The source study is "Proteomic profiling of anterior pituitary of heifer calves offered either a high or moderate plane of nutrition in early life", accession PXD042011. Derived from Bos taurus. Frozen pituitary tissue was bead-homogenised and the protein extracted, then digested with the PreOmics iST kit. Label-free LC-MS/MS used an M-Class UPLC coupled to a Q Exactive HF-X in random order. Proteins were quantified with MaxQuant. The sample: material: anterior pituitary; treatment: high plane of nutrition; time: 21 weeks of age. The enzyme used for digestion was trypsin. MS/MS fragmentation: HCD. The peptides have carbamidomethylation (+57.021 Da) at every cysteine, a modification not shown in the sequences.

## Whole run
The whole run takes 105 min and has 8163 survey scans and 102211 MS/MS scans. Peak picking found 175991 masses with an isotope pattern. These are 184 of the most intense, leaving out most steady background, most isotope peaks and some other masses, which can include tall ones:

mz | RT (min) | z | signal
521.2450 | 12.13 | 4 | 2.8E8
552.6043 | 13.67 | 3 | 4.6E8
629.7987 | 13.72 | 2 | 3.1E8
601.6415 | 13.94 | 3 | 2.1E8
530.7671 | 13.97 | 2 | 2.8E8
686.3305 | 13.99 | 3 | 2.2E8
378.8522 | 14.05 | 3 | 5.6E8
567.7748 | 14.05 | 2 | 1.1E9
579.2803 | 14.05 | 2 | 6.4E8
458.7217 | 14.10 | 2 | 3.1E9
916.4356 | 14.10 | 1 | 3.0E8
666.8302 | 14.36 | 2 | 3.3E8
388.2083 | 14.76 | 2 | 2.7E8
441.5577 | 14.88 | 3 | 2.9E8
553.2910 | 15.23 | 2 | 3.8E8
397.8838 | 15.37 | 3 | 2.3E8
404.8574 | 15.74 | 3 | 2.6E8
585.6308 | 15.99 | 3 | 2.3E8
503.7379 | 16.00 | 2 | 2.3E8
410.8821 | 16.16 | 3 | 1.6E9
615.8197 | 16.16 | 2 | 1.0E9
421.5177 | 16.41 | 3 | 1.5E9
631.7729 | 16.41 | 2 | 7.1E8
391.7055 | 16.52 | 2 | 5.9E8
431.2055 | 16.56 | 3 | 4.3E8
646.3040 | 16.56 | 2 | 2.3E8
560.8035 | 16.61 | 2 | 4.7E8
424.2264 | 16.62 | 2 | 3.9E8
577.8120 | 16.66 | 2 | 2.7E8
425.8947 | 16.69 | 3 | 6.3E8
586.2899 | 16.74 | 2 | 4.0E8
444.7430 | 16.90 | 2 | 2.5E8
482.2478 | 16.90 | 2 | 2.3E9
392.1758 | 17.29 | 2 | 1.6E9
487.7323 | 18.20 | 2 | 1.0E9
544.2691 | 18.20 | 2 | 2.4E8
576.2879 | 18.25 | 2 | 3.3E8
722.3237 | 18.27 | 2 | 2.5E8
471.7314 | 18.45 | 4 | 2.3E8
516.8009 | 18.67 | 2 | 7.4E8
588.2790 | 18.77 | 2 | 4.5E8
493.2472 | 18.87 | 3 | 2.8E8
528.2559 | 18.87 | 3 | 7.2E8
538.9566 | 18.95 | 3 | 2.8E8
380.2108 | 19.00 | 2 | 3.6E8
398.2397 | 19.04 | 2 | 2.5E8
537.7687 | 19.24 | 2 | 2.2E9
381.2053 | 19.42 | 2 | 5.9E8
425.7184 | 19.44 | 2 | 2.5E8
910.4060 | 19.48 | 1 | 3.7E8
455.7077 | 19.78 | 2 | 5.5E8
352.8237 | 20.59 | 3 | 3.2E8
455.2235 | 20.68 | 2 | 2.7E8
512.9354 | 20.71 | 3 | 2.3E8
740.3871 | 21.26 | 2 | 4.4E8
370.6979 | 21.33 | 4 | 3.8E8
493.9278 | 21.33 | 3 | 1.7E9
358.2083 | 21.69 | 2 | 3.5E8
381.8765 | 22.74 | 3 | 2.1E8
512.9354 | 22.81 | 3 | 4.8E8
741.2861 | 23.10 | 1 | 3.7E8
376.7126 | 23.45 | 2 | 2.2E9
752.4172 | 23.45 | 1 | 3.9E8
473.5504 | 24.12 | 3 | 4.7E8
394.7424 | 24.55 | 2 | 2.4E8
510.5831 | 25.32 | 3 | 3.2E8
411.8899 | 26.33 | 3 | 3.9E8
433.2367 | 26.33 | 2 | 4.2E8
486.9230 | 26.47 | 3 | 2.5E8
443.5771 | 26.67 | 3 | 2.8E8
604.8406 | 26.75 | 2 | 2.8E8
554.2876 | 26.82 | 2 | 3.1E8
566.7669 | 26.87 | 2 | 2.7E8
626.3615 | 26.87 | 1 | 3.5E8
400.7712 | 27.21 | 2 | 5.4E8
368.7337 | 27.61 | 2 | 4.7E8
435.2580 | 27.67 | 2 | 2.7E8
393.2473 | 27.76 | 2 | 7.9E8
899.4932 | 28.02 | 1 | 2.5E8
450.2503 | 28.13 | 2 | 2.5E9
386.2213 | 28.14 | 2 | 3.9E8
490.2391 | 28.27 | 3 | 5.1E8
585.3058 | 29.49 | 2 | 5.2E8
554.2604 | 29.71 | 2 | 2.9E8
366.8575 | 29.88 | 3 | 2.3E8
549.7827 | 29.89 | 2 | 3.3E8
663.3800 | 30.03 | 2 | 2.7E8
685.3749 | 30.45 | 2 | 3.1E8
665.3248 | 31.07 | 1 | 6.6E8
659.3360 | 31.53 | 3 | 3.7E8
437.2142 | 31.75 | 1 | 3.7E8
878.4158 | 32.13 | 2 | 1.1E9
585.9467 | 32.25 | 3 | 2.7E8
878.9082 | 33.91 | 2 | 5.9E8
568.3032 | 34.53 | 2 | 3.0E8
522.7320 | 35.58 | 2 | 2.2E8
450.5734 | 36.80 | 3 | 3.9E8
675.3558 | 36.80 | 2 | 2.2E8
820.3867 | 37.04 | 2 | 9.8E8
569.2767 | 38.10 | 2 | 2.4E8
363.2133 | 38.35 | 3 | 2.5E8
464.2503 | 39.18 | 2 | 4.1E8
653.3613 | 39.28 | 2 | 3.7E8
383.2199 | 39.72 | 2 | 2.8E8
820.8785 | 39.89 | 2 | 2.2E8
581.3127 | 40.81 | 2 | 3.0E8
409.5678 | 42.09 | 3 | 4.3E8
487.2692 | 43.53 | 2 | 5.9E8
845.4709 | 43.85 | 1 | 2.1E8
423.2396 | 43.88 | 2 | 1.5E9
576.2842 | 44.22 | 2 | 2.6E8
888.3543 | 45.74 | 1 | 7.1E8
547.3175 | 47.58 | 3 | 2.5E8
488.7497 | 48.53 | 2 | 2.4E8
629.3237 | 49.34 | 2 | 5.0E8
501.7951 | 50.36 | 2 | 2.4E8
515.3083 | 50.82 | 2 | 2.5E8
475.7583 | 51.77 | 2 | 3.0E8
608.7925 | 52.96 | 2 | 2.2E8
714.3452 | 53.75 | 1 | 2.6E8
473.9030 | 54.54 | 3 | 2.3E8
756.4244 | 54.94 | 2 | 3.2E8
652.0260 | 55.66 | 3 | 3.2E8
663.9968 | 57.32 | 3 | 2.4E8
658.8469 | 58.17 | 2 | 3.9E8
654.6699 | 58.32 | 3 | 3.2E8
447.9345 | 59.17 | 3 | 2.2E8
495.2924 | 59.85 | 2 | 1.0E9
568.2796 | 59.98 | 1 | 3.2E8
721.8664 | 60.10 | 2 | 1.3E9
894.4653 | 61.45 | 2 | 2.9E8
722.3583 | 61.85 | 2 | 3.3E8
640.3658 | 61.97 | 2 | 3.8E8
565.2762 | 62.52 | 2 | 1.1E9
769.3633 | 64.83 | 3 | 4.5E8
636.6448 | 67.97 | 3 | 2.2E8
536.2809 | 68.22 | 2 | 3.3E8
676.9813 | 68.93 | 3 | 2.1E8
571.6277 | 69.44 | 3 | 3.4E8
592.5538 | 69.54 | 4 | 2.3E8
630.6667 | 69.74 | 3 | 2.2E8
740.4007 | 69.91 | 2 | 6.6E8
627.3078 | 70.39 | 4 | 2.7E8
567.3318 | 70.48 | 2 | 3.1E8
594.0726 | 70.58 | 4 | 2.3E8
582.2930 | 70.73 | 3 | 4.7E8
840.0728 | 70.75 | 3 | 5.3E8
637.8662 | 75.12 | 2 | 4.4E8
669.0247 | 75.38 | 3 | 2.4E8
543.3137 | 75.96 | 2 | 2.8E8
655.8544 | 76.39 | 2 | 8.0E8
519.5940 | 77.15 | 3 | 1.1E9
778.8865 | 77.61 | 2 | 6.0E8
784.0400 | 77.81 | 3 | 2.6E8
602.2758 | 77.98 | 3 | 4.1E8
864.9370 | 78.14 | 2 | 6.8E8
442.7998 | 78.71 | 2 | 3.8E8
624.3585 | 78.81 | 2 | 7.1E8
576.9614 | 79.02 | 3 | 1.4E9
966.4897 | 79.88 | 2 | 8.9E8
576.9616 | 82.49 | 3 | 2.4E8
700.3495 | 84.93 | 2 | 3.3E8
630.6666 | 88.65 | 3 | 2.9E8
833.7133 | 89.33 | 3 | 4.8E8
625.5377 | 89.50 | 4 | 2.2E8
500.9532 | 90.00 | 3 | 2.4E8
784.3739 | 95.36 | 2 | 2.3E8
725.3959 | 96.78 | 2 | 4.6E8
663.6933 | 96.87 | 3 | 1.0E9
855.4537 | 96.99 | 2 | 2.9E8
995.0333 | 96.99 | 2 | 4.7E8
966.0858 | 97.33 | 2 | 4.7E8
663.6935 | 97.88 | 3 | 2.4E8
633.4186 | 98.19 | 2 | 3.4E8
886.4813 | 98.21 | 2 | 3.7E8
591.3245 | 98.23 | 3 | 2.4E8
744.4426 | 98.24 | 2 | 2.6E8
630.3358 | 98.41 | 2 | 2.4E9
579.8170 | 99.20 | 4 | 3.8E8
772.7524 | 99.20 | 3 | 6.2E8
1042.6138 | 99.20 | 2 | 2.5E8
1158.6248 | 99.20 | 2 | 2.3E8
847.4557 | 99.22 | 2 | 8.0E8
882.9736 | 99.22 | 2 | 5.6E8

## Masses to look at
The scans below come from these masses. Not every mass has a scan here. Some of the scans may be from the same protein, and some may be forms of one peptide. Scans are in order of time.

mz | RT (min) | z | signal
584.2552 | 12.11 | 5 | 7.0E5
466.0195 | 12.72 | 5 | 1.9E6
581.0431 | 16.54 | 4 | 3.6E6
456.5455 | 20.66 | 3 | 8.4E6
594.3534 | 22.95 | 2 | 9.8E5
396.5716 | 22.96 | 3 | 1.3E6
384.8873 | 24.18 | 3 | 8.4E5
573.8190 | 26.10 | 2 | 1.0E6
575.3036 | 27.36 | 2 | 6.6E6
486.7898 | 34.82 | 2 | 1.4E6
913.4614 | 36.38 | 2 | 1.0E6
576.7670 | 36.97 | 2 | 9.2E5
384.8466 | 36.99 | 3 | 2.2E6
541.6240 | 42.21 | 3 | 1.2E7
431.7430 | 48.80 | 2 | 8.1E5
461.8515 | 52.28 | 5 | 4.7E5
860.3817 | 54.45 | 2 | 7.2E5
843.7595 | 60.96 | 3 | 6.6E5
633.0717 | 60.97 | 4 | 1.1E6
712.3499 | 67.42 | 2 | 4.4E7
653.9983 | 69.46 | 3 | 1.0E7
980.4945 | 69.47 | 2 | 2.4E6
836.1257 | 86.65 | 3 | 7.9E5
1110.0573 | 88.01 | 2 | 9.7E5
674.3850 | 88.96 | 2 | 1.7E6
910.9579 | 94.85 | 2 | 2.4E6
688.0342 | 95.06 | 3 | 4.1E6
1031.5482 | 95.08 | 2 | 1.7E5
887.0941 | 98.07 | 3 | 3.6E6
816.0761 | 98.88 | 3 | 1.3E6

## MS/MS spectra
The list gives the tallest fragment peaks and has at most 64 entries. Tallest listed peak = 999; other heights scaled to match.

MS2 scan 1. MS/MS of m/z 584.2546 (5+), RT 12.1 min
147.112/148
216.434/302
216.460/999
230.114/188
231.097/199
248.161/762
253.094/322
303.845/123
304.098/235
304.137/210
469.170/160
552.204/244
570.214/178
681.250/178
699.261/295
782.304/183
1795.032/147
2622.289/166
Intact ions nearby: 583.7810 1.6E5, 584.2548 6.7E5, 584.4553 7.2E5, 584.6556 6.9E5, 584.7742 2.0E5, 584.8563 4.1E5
Sequences that fit: {"DHSETETQTEEHTEQEKEEEKDTK": "90%"}
Protein: Optineurin (OPTN, Q3ZC32)
Interpreted peaks: y1+ = 147.112; TQ internal = 230.114; ET internal = 231.097; y2+ = 248.161; b2+ = 253.094; b4+ = 469.170; b5-H2O+ = 552.204; b5+ = 570.214; b6-H2O+ = 681.250; b6+ = 699.261; b7-H2O+ = 782.304

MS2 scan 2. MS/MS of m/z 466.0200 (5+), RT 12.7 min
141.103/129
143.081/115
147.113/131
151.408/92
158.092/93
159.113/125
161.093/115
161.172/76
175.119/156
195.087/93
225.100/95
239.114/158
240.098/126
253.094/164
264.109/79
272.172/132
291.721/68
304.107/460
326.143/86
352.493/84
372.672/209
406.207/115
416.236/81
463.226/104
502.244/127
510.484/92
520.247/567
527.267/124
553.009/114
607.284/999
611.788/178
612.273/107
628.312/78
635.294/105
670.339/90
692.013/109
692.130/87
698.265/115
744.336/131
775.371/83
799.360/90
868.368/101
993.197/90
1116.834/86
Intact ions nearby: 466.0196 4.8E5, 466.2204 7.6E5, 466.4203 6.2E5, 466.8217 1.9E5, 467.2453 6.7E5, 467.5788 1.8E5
Sequences that fit: {"VSTHDQELGHLNNHHSGGGSSR": "90%"}
Protein: EMILIN-1 (EMILIN1, E1BLS8)
Interpreted peaks: y1-NH3+ = 158.092; a2+ = 159.113; y1+ = 175.119; GH internal = 195.087; HS internal = 225.100; TH internal = 239.114; HD internal = 253.094; b6-NH3++ = 326.143; y8++ = 372.672; y4+ = 406.207; y5+ = 463.226; y6-H2O+ = 502.244; y6+ = 520.247; y7+ = 607.284; y12++ = 611.788; y8+ = 744.336

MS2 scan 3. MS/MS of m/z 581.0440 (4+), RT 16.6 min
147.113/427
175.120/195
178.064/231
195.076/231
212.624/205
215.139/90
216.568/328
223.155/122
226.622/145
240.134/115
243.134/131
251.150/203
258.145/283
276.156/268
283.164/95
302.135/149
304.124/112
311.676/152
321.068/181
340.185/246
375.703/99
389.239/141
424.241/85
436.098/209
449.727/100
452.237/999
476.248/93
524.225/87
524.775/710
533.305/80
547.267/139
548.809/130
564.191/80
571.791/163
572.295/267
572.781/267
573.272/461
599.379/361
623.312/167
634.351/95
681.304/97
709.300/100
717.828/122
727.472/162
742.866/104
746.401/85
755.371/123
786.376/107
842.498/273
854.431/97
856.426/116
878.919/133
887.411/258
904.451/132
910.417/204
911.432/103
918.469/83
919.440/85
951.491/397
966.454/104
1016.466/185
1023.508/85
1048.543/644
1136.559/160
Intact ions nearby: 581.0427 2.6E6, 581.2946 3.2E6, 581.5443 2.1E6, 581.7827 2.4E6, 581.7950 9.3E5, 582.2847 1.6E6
Sequences that fit: {"RGTHLGGASGQGGHPPGYTSLASR": "99%"}
Protein: EMILIN-1 (EMILIN1, E1BLS8)
Interpreted peaks: y1+ = 175.120; b4++ = 226.622; b5++ = 283.164; b6++ = 311.676; b7++ = 340.185; b8++ = 375.703; a4+ = 424.241; b4+ = 452.237; y9++ = 476.248; y10++ = 524.775; y5+ = 533.305; y6+ = 634.351; y15++ = 742.866; y16++ = 786.376; y8+ = 854.431; y19++ = 878.919; y9+ = 951.491; y10+ = 1048.543; b13+ = 1136.559

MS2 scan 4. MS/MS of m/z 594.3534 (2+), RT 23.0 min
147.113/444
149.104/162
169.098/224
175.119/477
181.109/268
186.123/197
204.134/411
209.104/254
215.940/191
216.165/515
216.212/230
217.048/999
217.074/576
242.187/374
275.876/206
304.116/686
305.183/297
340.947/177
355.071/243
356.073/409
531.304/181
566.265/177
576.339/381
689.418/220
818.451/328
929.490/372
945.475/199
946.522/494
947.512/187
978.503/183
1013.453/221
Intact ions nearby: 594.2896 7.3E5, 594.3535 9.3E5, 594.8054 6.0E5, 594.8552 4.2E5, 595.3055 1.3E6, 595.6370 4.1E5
Sequences that fit: {"LKQELGTLTGK": "99%"}
Protein: Optineurin (OPTN, Q3ZC32)
Interpreted peaks: y1+ = 147.113; y2-H2O+ = 186.123; y2+ = 204.134; b2+ = 242.187; y3+ = 305.183; y6+ = 576.339; y7+ = 689.418; y8+ = 818.451; y9-NH3+ = 929.490; y9+ = 946.522

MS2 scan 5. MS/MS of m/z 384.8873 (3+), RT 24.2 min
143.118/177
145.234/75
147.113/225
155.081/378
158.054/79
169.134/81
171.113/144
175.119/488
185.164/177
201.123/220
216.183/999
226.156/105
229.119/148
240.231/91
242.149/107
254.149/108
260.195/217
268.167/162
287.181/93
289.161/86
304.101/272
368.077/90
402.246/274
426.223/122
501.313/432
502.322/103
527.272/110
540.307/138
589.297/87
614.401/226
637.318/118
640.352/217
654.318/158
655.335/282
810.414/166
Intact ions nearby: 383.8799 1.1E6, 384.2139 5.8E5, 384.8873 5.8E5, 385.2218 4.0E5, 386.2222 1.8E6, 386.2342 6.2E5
Sequences that fit: {"LGTLQLTHNR": "99%"}
Protein: Optineurin (OPTN, Q3ZC32)
Interpreted peaks: a2+ = 143.118; b2+ = 171.113; y1+ = 175.119; b3-H2O+ = 254.149; y2+ = 289.161; y3+ = 426.223; y4+ = 527.272; y5+ = 640.352

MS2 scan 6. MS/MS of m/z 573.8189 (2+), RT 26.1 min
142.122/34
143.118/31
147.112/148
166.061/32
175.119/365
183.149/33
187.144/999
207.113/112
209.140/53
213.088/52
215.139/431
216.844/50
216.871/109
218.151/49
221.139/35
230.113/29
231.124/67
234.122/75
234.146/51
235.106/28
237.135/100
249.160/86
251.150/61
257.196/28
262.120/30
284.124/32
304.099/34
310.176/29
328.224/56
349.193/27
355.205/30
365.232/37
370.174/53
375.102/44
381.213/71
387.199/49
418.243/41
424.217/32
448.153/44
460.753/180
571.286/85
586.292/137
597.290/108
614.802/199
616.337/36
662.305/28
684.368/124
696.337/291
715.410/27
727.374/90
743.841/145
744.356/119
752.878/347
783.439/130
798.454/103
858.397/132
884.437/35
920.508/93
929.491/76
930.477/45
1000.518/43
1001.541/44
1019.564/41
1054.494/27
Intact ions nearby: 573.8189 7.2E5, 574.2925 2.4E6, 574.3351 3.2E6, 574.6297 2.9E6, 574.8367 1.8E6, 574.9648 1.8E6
Sequences that fit: {"RLDVATAAMAK": "90%"}
Protein: Long-chain specific acyl-CoA dehydrogenase, mitochondrial (ACADL, A0AAA9U0U6)
Interpreted peaks: y1+ = 147.112; y2+ = 218.151; y3+ = 349.193; b7-H2O++ = 355.205; b8+ = 798.454; b9+ = 929.491; b10+ = 1000.518
Likely co-fragmented peptide: KKHPDASVNFSEFSK (3+), giving y2+ = 234.146; b2+ = 257.196; y3+ = 381.213; y5+ = 597.290; y6+ = 744.356; y7+ = 858.397

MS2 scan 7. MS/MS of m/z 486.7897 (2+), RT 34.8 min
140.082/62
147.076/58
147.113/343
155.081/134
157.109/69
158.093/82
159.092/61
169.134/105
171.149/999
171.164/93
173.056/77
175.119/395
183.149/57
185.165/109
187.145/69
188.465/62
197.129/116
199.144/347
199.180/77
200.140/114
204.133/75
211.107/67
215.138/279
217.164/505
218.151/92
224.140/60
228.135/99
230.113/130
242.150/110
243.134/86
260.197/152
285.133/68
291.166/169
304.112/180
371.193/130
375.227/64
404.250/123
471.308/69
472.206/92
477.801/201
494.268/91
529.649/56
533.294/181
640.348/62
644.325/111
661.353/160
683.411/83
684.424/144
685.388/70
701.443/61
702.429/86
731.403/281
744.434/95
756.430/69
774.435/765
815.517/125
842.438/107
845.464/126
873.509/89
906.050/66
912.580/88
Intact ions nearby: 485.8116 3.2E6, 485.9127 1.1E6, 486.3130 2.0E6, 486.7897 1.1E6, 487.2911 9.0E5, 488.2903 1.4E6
Sequences that fit: {"VVLQELSGK": "99%"}
Protein: Optineurin (OPTN, Q3ZC32)
Interpreted peaks: y1+ = 147.113; a2+ = 171.149; b2+ = 199.144; y2+ = 204.133; y3+ = 291.166; LQE internal = 371.193; y4+ = 404.250; y5+ = 533.294; y6-NH3+ = 644.325; y6+ = 661.353; y7-H2O+ = 756.430; y7+ = 774.435; y8+ = 873.509

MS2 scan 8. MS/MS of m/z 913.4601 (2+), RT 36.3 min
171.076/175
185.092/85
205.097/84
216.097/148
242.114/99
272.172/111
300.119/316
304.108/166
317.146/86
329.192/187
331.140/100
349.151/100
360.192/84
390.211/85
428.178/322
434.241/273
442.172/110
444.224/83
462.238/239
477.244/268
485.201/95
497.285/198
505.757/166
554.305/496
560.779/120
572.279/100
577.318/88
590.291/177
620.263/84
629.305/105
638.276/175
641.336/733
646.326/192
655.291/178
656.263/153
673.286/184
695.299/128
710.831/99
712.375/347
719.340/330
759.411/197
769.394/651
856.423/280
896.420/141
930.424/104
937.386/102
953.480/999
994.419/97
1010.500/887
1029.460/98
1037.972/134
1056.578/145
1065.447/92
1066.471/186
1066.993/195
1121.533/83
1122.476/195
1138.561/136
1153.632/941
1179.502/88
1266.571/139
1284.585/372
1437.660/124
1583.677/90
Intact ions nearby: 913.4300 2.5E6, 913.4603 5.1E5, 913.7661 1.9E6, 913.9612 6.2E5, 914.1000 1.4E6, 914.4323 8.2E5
Sequences that fit: {"SQASGNQPPSILGQAGSAR": "90%"}
Protein: Nuclear receptor coactivator 5 (NCOA5, A0A3Q1M1S1)
Interpreted peaks: b2+ = 216.097; y4+ = 390.211; y5-NH3+ = 444.224; y6-NH3+ = 572.279; y12++ = 577.318; y7-NH3+ = 629.305; y7+ = 646.326; b7-NH3+ = 656.263; b7+ = 673.286; y8+ = 759.411; y11+ = 1056.578; y12+ = 1153.632

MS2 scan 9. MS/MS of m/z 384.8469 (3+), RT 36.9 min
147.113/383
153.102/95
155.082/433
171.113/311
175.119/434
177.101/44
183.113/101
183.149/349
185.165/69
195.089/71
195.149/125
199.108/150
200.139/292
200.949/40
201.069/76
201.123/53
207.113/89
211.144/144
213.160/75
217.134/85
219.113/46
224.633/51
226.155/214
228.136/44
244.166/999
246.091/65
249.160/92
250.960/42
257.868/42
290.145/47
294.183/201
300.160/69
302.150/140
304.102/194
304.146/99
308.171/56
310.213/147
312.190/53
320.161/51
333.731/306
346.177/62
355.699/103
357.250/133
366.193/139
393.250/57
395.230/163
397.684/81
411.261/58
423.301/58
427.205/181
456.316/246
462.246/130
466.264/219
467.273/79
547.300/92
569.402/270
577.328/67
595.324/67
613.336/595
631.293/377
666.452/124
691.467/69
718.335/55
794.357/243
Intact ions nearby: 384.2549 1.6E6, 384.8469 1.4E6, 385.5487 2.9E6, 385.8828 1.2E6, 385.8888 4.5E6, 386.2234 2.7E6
Sequences that fit: {"MNLYGFHDR": "90%"}
Protein: Tenascin XB (TNXB, A0AAA9RSG2)
Interpreted peaks: y1+ = 175.119; b2+ = 246.091; y2+ = 290.145; y6++ = 397.684; y3+ = 427.205; y5+ = 631.293; y6+ = 794.357
Likely co-fragmented peptide: GPFATFK (2+), giving y1+ = 147.113; b2+ = 155.082; y2+ = 294.183; b3+ = 302.150; y3+ = 395.230; y4+ = 466.264; y5+ = 613.336

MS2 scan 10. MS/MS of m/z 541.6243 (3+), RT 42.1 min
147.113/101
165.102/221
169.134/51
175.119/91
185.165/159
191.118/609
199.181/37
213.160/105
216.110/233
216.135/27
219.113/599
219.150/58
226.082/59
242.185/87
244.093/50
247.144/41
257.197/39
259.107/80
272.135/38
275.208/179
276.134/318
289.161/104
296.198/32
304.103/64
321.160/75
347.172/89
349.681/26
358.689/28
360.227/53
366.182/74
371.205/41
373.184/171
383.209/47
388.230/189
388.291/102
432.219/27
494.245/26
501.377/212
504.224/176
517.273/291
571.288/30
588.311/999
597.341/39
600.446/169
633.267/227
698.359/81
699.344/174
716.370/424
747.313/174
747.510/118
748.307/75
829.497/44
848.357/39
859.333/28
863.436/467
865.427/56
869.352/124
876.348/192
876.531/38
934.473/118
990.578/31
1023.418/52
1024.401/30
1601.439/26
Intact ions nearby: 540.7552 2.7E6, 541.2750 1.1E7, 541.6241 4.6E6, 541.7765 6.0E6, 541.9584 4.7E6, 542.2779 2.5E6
Sequences that fit: {"RTDMENEFVIIKK": "99%"}
Protein: Keratin, type II cytoskeletal 8 (KRT8, P05786) (or a close relative)
Interpreted peaks: y1+ = 147.113; y2-H2O+ = 257.197; y2+ = 275.208; FVI internal = 360.227; b3+ = 373.184; y3+ = 388.291; y4+ = 501.377; b4+ = 504.224; y5+ = 600.446; b5+ = 633.267; b6+ = 747.313; y6+ = 747.510; a7+ = 848.357; b7-NH3+ = 859.333; b7+ = 876.348; b8+ = 1023.418
Likely co-fragmented peptide: FAFQAEVNR (2+), giving y1+ = 175.119; b2+ = 219.113; y2+ = 289.161; b3+ = 366.182; y3+ = 388.230; y4+ = 517.273; y5+ = 588.311; y6+ = 716.370; y7+ = 863.436; y8+ = 934.473

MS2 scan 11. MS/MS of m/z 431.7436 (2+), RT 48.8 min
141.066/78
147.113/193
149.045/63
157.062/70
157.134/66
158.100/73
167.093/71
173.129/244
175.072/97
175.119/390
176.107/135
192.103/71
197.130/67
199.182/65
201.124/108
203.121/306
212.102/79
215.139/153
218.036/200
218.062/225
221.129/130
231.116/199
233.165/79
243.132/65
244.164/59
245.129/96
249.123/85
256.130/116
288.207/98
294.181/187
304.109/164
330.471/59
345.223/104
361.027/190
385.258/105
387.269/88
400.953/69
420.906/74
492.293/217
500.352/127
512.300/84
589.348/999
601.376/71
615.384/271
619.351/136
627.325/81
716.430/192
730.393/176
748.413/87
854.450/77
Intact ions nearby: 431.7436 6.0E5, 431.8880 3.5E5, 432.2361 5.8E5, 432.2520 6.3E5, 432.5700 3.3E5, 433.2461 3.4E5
Sequences that fit: {"SSVPFLGR": "85%"}
Protein: Sarcosine dehydrogenase (SARDH, E1BB28)
Interpreted peaks: b2-H2O+ = 157.062; b2+ = 175.072; y1+ = 175.119; b3-H2O+ = 256.130; y3+ = 345.223; y4+ = 492.293; y5+ = 589.348

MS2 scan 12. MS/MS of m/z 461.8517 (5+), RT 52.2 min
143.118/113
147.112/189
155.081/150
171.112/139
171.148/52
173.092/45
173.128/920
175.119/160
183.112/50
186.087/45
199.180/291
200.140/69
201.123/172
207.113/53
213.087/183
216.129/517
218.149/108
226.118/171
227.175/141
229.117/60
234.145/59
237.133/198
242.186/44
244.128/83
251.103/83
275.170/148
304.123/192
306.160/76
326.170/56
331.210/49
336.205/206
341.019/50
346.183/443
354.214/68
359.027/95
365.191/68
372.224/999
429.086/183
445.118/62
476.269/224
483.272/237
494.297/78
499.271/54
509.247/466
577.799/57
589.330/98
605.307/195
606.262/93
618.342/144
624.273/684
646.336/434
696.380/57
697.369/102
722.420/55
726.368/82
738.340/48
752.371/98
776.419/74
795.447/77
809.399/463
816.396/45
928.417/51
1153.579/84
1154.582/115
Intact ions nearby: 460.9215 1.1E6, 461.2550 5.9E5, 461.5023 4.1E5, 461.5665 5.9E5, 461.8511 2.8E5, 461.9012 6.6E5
Sequences that fit: {"TVSLPDLKPGTTYHVEVHGVR": "90%"}
Protein: Tenascin XB (TNXB, A0AAA9RSG2)
Interpreted peaks: a2+ = 173.128; y1+ = 175.119; b2-H2O+ = 183.112; b2+ = 201.123; y3+ = 331.210; y6+ = 696.380; y13++ = 726.368; y7+ = 795.447

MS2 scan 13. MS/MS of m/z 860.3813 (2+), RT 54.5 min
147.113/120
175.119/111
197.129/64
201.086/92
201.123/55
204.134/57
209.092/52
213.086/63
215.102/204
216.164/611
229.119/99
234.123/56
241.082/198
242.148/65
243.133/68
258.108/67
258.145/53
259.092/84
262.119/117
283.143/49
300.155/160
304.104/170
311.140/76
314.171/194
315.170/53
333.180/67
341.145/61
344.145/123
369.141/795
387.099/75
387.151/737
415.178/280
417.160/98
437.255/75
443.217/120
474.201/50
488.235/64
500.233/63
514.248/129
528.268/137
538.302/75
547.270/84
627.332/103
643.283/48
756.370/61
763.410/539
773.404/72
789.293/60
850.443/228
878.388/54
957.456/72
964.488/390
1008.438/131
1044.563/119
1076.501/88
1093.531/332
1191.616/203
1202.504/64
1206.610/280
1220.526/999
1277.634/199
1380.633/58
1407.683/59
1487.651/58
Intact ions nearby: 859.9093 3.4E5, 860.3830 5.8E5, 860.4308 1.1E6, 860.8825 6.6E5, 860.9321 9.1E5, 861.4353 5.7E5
Sequences that fit: {"EEQIPDGMCIDVEGK": "99%"}
Protein: Regucalcin (RGN, Q9TTJ5)
Interpreted peaks: y1+ = 147.113; y2+ = 204.134; b2-H2O+ = 241.082; b2+ = 259.092; y3-H2O+ = 315.170; y3+ = 333.180; DVE internal = 344.145; b3-H2O+ = 369.141; b3+ = 387.151; b4+ = 500.233; y5+ = 547.270; y9+ = 1008.438; y11-H2O+ = 1202.504; y11+ = 1220.526

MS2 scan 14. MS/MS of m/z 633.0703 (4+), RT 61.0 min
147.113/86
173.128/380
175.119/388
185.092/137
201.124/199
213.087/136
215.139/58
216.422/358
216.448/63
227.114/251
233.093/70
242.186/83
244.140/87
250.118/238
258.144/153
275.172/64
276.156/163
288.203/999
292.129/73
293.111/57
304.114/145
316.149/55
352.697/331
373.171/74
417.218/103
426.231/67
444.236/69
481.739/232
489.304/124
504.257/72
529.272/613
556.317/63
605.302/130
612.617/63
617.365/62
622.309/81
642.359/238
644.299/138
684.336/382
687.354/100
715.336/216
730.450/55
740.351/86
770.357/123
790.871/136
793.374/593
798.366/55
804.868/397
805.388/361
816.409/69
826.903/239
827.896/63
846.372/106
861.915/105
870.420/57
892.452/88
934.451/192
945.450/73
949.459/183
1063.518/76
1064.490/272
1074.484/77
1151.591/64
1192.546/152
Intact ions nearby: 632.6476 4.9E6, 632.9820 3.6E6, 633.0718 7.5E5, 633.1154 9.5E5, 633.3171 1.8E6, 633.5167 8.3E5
Sequences that fit: {"SRAEAEAMYQIKYEELQTLAGK": "90%"}
Protein: Keratin, type II cytoskeletal 8 (KRT8, P05786) (or a close relative)
Interpreted peaks: y1+ = 147.113; b2-NH3+ = 227.114; b2+ = 244.140; y3-NH3+ = 258.144; y3+ = 275.172; y5+ = 489.304; y6+ = 617.365; b6+ = 644.299; b7+ = 715.336; y7+ = 730.450; b8+ = 846.372; y10+ = 1151.591

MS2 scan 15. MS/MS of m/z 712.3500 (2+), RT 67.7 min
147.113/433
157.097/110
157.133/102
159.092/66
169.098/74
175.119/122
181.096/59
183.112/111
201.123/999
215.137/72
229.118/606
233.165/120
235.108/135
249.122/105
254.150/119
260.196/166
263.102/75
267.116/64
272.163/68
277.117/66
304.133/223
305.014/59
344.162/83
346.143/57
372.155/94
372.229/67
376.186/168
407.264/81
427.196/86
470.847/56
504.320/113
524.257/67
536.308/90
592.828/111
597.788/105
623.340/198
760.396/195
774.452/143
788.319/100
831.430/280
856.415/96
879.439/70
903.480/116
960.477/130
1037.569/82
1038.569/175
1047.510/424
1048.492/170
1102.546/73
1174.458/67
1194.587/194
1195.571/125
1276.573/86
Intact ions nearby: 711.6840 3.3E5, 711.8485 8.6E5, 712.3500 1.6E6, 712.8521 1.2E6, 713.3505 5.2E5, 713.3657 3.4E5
Sequences that fit: {"EPYMEGVNPFIK": "90%"}
Protein: Ras GTPase-activating protein 1 (RASA1, P09851)
Interpreted peaks: y1+ = 147.113; y2+ = 260.196; b3-H2O+ = 372.155; y3+ = 407.264; y4+ = 504.320; y7+ = 774.452; b7-H2O+ = 788.319; y8+ = 903.480
Likely co-fragmented peptide: DLFSEAHSEFLK (2+), giving b2+ = 229.118; b3+ = 376.186; y4+ = 536.308; y5+ = 623.340; y6+ = 760.396; y8+ = 960.477; y9+ = 1047.510; y10+ = 1194.587

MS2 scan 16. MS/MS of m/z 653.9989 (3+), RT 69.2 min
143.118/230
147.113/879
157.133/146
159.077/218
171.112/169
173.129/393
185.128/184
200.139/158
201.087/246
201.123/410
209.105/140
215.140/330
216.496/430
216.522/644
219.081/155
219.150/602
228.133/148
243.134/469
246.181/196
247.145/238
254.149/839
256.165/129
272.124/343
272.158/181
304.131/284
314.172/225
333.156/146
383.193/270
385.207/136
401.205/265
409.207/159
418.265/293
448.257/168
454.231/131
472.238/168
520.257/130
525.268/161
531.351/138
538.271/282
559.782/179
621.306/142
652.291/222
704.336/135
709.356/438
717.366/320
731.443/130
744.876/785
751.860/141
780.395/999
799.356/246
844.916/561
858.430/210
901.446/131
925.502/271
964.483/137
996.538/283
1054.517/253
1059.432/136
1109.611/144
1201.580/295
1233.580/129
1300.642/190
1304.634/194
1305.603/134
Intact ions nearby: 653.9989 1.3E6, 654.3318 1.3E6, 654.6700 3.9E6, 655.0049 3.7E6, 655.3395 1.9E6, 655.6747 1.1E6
Sequences that fit: {"ASLEAAIADAEQRGEMAVK": "99%"}
Protein: Keratin, type II cytoskeletal 8 (KRT8, P05786) (or a close relative)
Interpreted peaks: y1+ = 147.113; b2+ = 159.077; y2+ = 246.181; b3-H2O+ = 254.149; AAI internal = 256.165; EAA internal = 272.124; b3+ = 272.158; LEA internal = 314.172; b4-H2O+ = 383.193; LEAA internal = 385.207; b4+ = 401.205; y4+ = 448.257; b5-H2O+ = 454.231; b5+ = 472.238; b6-H2O+ = 525.268; y10++ = 559.782; y13++ = 709.356; y14++ = 744.876; y15++ = 780.395; y16++ = 844.916; y17++ = 901.446; y11+ = 1233.580; y12+ = 1304.634
Likely co-fragmented peptide: KSNAHYNLQNAFNLAEQHLGLTK (4+), giving y4+ = 418.265; y5+ = 531.351; b5+ = 538.271; y8+ = 925.502

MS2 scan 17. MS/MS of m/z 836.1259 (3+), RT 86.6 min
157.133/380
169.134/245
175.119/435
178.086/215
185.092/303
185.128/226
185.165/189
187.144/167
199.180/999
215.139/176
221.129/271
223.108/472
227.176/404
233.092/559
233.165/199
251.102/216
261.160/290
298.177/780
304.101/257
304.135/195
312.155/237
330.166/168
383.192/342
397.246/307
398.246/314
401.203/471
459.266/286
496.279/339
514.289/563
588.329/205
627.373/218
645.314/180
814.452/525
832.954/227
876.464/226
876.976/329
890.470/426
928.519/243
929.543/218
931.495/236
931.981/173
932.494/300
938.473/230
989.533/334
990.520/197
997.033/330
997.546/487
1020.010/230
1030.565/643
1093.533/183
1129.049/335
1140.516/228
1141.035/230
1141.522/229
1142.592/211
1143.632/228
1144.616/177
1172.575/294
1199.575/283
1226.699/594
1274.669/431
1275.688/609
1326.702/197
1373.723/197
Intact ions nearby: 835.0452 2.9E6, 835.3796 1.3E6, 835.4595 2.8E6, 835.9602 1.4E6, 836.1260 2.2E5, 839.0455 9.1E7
Sequences that fit: {"ALDTLIQSGPALSHLVSQTTAQVR": "90%"}
Protein: Nuclear receptor coactivator 5 (NCOA5, A0A3Q1M1S1)
Interpreted peaks: a2+ = 157.133; y1+ = 175.119; b2+ = 185.128; LDT-H2O internal = 312.155; LDT internal = 330.166; b4-H2O+ = 383.192; b4+ = 401.203; b5-H2O+ = 496.279; b5+ = 514.289; b6+ = 627.373; y16++ = 832.954; y17++ = 876.464; y8+ = 890.470; y18-H2O++ = 931.495; y18-NH3++ = 931.981; y9+ = 989.533; y19++ = 997.033; y12+ = 1326.702

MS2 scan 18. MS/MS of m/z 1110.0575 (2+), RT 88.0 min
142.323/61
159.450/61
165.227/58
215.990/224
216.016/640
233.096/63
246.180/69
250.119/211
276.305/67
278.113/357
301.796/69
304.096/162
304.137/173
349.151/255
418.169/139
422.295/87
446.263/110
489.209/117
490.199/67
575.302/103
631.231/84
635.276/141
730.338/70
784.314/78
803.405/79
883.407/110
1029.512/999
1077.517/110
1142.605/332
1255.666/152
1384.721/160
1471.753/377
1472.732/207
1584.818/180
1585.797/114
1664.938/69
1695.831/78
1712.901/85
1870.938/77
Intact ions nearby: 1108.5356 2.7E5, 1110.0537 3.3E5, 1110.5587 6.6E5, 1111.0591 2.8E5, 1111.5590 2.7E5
Sequences that fit: {"NYASAQLSELLPEEVEAEVK": "99%"}
Protein: Nucleolar protein 58 (NOP58, A0AAA9S0J8)
Interpreted peaks: y2+ = 246.180; a2+ = 250.119; b2+ = 278.113; b3+ = 349.151; b4-H2O+ = 418.169; y4+ = 446.263; b5-H2O+ = 489.209; b5-NH3+ = 490.199; y5+ = 575.302; b6+ = 635.276; b7-H2O+ = 730.338; y7+ = 803.405; y9+ = 1029.512; b10+ = 1077.517; y10+ = 1142.605; y11+ = 1255.666; y12+ = 1384.721; y13+ = 1471.753; y14+ = 1584.818; y15+ = 1712.901; y17+ = 1870.938

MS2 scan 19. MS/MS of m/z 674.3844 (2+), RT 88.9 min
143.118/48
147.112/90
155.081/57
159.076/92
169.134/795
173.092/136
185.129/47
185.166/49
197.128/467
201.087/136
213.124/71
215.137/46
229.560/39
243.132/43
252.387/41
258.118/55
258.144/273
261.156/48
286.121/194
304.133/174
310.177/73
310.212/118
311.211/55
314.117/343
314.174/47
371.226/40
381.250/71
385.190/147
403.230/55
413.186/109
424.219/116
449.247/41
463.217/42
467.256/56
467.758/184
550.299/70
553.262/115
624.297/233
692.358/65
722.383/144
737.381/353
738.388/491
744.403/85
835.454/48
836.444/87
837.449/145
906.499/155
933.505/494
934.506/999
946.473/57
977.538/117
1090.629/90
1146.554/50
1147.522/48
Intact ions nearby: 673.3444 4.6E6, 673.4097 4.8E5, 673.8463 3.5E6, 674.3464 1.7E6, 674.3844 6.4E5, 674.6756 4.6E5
Sequences that fit: {"TGVLAAITAFAANK": "90%"}
Protein: Aldehyde oxidase 1 (AOX1, P48034)
Interpreted peaks: y1+ = 147.112; b2+ = 159.076; b3+ = 258.144; y2+ = 261.156; b4+ = 371.226; y4+ = 403.230; y5+ = 550.299; y7+ = 722.383; y8+ = 835.454; y9+ = 906.499; y10+ = 977.538; y11+ = 1090.629

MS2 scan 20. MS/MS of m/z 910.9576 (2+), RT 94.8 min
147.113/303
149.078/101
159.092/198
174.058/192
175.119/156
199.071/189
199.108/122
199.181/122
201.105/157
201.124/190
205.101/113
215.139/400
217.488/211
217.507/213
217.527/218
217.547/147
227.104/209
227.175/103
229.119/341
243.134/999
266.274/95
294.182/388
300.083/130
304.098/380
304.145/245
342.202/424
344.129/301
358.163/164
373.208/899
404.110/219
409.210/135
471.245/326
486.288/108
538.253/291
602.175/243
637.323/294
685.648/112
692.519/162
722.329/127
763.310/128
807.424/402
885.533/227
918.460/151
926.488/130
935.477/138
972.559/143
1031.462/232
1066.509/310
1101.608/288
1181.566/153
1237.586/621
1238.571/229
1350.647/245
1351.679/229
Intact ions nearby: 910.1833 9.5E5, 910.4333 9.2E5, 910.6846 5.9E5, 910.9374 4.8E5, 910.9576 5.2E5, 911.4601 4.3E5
Sequences that fit: {"LEVELGNMQGLVEDFK": "99%"}
Protein: Keratin, type II cytoskeletal 8 (KRT8, P05786) (or a close relative)
Interpreted peaks: y1+ = 147.113; EV-CO internal = 201.124; a2+ = 215.139; EV internal = 229.119; b2+ = 243.134; y2+ = 294.182; b3+ = 342.202; EVE internal = 358.163; y3+ = 409.210; b4+ = 471.245; y4+ = 538.253; y5+ = 637.323; y7+ = 807.424; y8-NH3+ = 918.460; y8+ = 935.477; y11+ = 1237.586

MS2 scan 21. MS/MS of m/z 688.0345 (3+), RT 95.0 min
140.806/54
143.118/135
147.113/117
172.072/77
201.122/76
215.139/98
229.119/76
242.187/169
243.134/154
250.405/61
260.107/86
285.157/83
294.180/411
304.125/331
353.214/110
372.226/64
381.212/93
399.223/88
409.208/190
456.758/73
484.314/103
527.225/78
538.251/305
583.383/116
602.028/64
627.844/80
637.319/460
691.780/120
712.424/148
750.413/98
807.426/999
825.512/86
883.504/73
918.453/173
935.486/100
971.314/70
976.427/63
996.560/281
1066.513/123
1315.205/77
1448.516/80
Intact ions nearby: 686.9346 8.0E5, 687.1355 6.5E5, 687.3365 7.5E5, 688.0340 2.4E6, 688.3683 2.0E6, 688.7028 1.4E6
Compared with scan 20, this peptide measures about 241.18 Da heavier. Shared peaks include that scan's y1+, y2+, y3+, y4+, y5+, y7+ and y8+. Moved by the same mass: scan 20's b2+ to 484.314 (b4+ here), b3+ to 583.383 (b5+ here), b4+ to 712.424 (b6+ here).
Sequences that fit: {"LKLEVELGNMQGLVEDFK": "99%"}
Protein: Keratin, type II cytoskeletal 8 (KRT8, P05786) (or a close relative)
Interpreted peaks: y1+ = 147.113; GN internal = 172.072; EV-CO internal = 201.122; LE-CO internal = 215.139; EV internal = 229.119; b2+ = 242.187; LE internal = 243.134; MQ internal = 260.107; LGN internal = 285.157; y2+ = 294.180; VELG internal = 399.223; y3+ = 409.208; b4+ = 484.314; y4+ = 538.251; b5+ = 583.383; y5+ = 637.319; b6+ = 712.424; y7+ = 807.426; b7+ = 825.512; y8-NH3+ = 918.453; y8+ = 935.486; y9+ = 1066.513

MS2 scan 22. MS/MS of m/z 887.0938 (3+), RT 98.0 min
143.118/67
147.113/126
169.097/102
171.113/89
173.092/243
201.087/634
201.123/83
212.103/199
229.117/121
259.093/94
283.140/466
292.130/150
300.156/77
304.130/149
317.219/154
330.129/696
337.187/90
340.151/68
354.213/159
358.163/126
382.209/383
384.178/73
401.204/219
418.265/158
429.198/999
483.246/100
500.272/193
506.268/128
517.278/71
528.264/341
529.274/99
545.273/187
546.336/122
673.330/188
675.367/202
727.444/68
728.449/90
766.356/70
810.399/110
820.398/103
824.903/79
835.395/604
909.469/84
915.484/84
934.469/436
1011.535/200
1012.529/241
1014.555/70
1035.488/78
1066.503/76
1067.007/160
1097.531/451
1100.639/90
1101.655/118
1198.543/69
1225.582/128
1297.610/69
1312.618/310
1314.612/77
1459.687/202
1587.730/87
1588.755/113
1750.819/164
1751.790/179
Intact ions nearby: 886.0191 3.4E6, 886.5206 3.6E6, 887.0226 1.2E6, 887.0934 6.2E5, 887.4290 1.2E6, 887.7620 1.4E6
Sequences that fit: {"AEEVVPNAVYQFSQYVCEQTGLK": "99%"}
Protein: MICOS complex subunit MIC13 (MICOS13, A0AAA9TCD6)
Interpreted peaks: AV-CO internal = 143.118; y1+ = 147.113; AV internal = 171.113; a2+ = 173.092; b2+ = 201.087; y4-NH3++ = 201.123; PN internal = 212.103; EV internal = 229.117; EE internal = 259.093; PNA internal = 283.140; YQ internal = 292.130; y3+ = 317.219; b3+ = 330.129; EEV-H2O internal = 340.151; EEV internal = 358.163; VPNA internal = 382.209; a4+ = 401.204; y4+ = 418.265; b4+ = 429.198; a5+ = 500.272; b5+ = 528.264; PNAVY internal = 545.273; PNAVYQ internal = 673.330; y6+ = 675.367; b8+ = 810.399; y21+++ = 820.398; y7+ = 835.395; b9+ = 909.469; y8+ = 934.469; y18++ = 1066.503; y18++ iso1 = 1067.007; y9+ = 1097.531; y10+ = 1225.582; y11+ = 1312.618; y12+ = 1459.687; y13+ = 1587.730; y14+ = 1750.819

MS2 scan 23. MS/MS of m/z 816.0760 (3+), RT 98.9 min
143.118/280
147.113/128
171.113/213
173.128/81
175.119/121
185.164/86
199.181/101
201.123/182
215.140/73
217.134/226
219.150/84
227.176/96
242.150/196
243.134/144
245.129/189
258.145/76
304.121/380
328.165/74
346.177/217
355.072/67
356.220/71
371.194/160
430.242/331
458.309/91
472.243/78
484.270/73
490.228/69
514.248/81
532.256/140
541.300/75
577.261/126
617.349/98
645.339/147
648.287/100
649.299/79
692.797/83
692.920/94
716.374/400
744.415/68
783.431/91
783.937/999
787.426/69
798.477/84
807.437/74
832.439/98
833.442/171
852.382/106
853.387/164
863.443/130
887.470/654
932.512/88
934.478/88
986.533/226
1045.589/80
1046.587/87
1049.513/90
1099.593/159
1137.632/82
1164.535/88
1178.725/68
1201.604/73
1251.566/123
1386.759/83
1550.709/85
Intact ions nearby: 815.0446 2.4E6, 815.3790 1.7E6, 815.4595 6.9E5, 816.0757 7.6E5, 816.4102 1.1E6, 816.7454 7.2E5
Sequences that fit: {"AVLQELLEADLSDDAFPFSTHK": "99%"}
Protein: Sarcosine dehydrogenase (SARDH, E1BB28)
Interpreted peaks: a2+ = 143.118; y1+ = 147.113; b2+ = 171.113; b5+ = 541.300; y6+ = 716.374; y7+ = 863.443; y8+ = 934.478; y9+ = 1049.513; y10+ = 1164.535; y11+ = 1251.566; y14+ = 1550.709

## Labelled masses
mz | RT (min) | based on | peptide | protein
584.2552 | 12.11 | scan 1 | DHSETETQTEEHTEQEKEEEKDTK | OPTN
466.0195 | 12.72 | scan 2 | VSTHDQELGHLNNHHSGGGSSR | EMILIN1
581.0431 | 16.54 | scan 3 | RGTHLGGASGQGGHPPGYTSLASR | EMILIN1
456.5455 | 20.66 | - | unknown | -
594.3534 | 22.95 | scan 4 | LKQELGTLTGK | OPTN
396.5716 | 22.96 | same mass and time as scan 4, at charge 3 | LKQELGTLTGK | OPTN
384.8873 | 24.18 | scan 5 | LGTLQLTHNR | OPTN
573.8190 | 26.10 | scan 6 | RLDVATAAMAK | ACADL
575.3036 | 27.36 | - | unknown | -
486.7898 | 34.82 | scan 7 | VVLQELSGK | OPTN
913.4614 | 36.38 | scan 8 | SQASGNQPPSILGQAGSAR | NCOA5
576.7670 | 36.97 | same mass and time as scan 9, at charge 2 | MNLYGFHDR | TNXB
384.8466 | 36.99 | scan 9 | MNLYGFHDR | TNXB
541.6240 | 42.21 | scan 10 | RTDMENEFVIIKK | KRT8 (or a close relative)
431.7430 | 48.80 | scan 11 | SSVPFLGR | SARDH
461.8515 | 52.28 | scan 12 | TVSLPDLKPGTTYHVEVHGVR | TNXB
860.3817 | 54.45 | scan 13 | EEQIPDGMCIDVEGK | RGN
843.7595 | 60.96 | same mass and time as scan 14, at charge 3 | SRAEAEAMYQIKYEELQTLAGK | KRT8 (or a close relative)
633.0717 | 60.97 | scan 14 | SRAEAEAMYQIKYEELQTLAGK | KRT8 (or a close relative)
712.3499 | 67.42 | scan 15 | EPYMEGVNPFIK | RASA1
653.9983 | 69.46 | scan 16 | ASLEAAIADAEQRGEMAVK | KRT8 (or a close relative)
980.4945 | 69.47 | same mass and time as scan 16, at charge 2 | ASLEAAIADAEQRGEMAVK | KRT8 (or a close relative)
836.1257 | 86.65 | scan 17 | ALDTLIQSGPALSHLVSQTTAQVR | NCOA5
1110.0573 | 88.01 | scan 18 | NYASAQLSELLPEEVEAEVK | NOP58
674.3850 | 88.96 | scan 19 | TGVLAAITAFAANK | AOX1
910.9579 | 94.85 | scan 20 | LEVELGNMQGLVEDFK | KRT8 (or a close relative)
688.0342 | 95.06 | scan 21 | LKLEVELGNMQGLVEDFK | KRT8 (or a close relative)
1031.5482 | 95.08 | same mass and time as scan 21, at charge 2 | LKLEVELGNMQGLVEDFK | KRT8 (or a close relative)
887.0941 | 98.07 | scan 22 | AEEVVPNAVYQFSQYVCEQTGLK | MICOS13
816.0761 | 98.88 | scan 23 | AVLQELLEADLSDDAFPFSTHK | SARDH

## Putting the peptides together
- Scans 1, 4, 5 and 7: 4 peptides of Optineurin (OPTN, Q3ZC32). These scans cover residues 107-117, 264-287, 380-389 and 415-423 of its 573 residues.
- Scans 2 and 3: 2 peptides of EMILIN-1 (EMILIN1, E1BLS8). These scans cover residues 264-285 and 393-416 of its 1026 residues.
- Scans 8 and 17: 2 peptides of Nuclear receptor coactivator 5 (NCOA5, A0A3Q1M1S1). These scans cover residues 477-495 and 543-566 of its 579 residues.
- Scans 9 and 12: 2 peptides of Tenascin XB (TNXB, A0AAA9RSG2). These scans cover residues 1137-1157 and 1691-1699 of its 4372 residues.
- Scans 10, 14, 16, 20 and 21: 5 peptides of Keratin, type II cytoskeletal 8 (KRT8, P05786). These scans cover residues 166-183, 193-205, 281-302 and 336-354 of its 478 residues.
- Scans 11 and 23: 2 peptides of Sarcosine dehydrogenase (SARDH, E1BB28). These scans cover residues 693-714 and 804-811 of its 919 residues.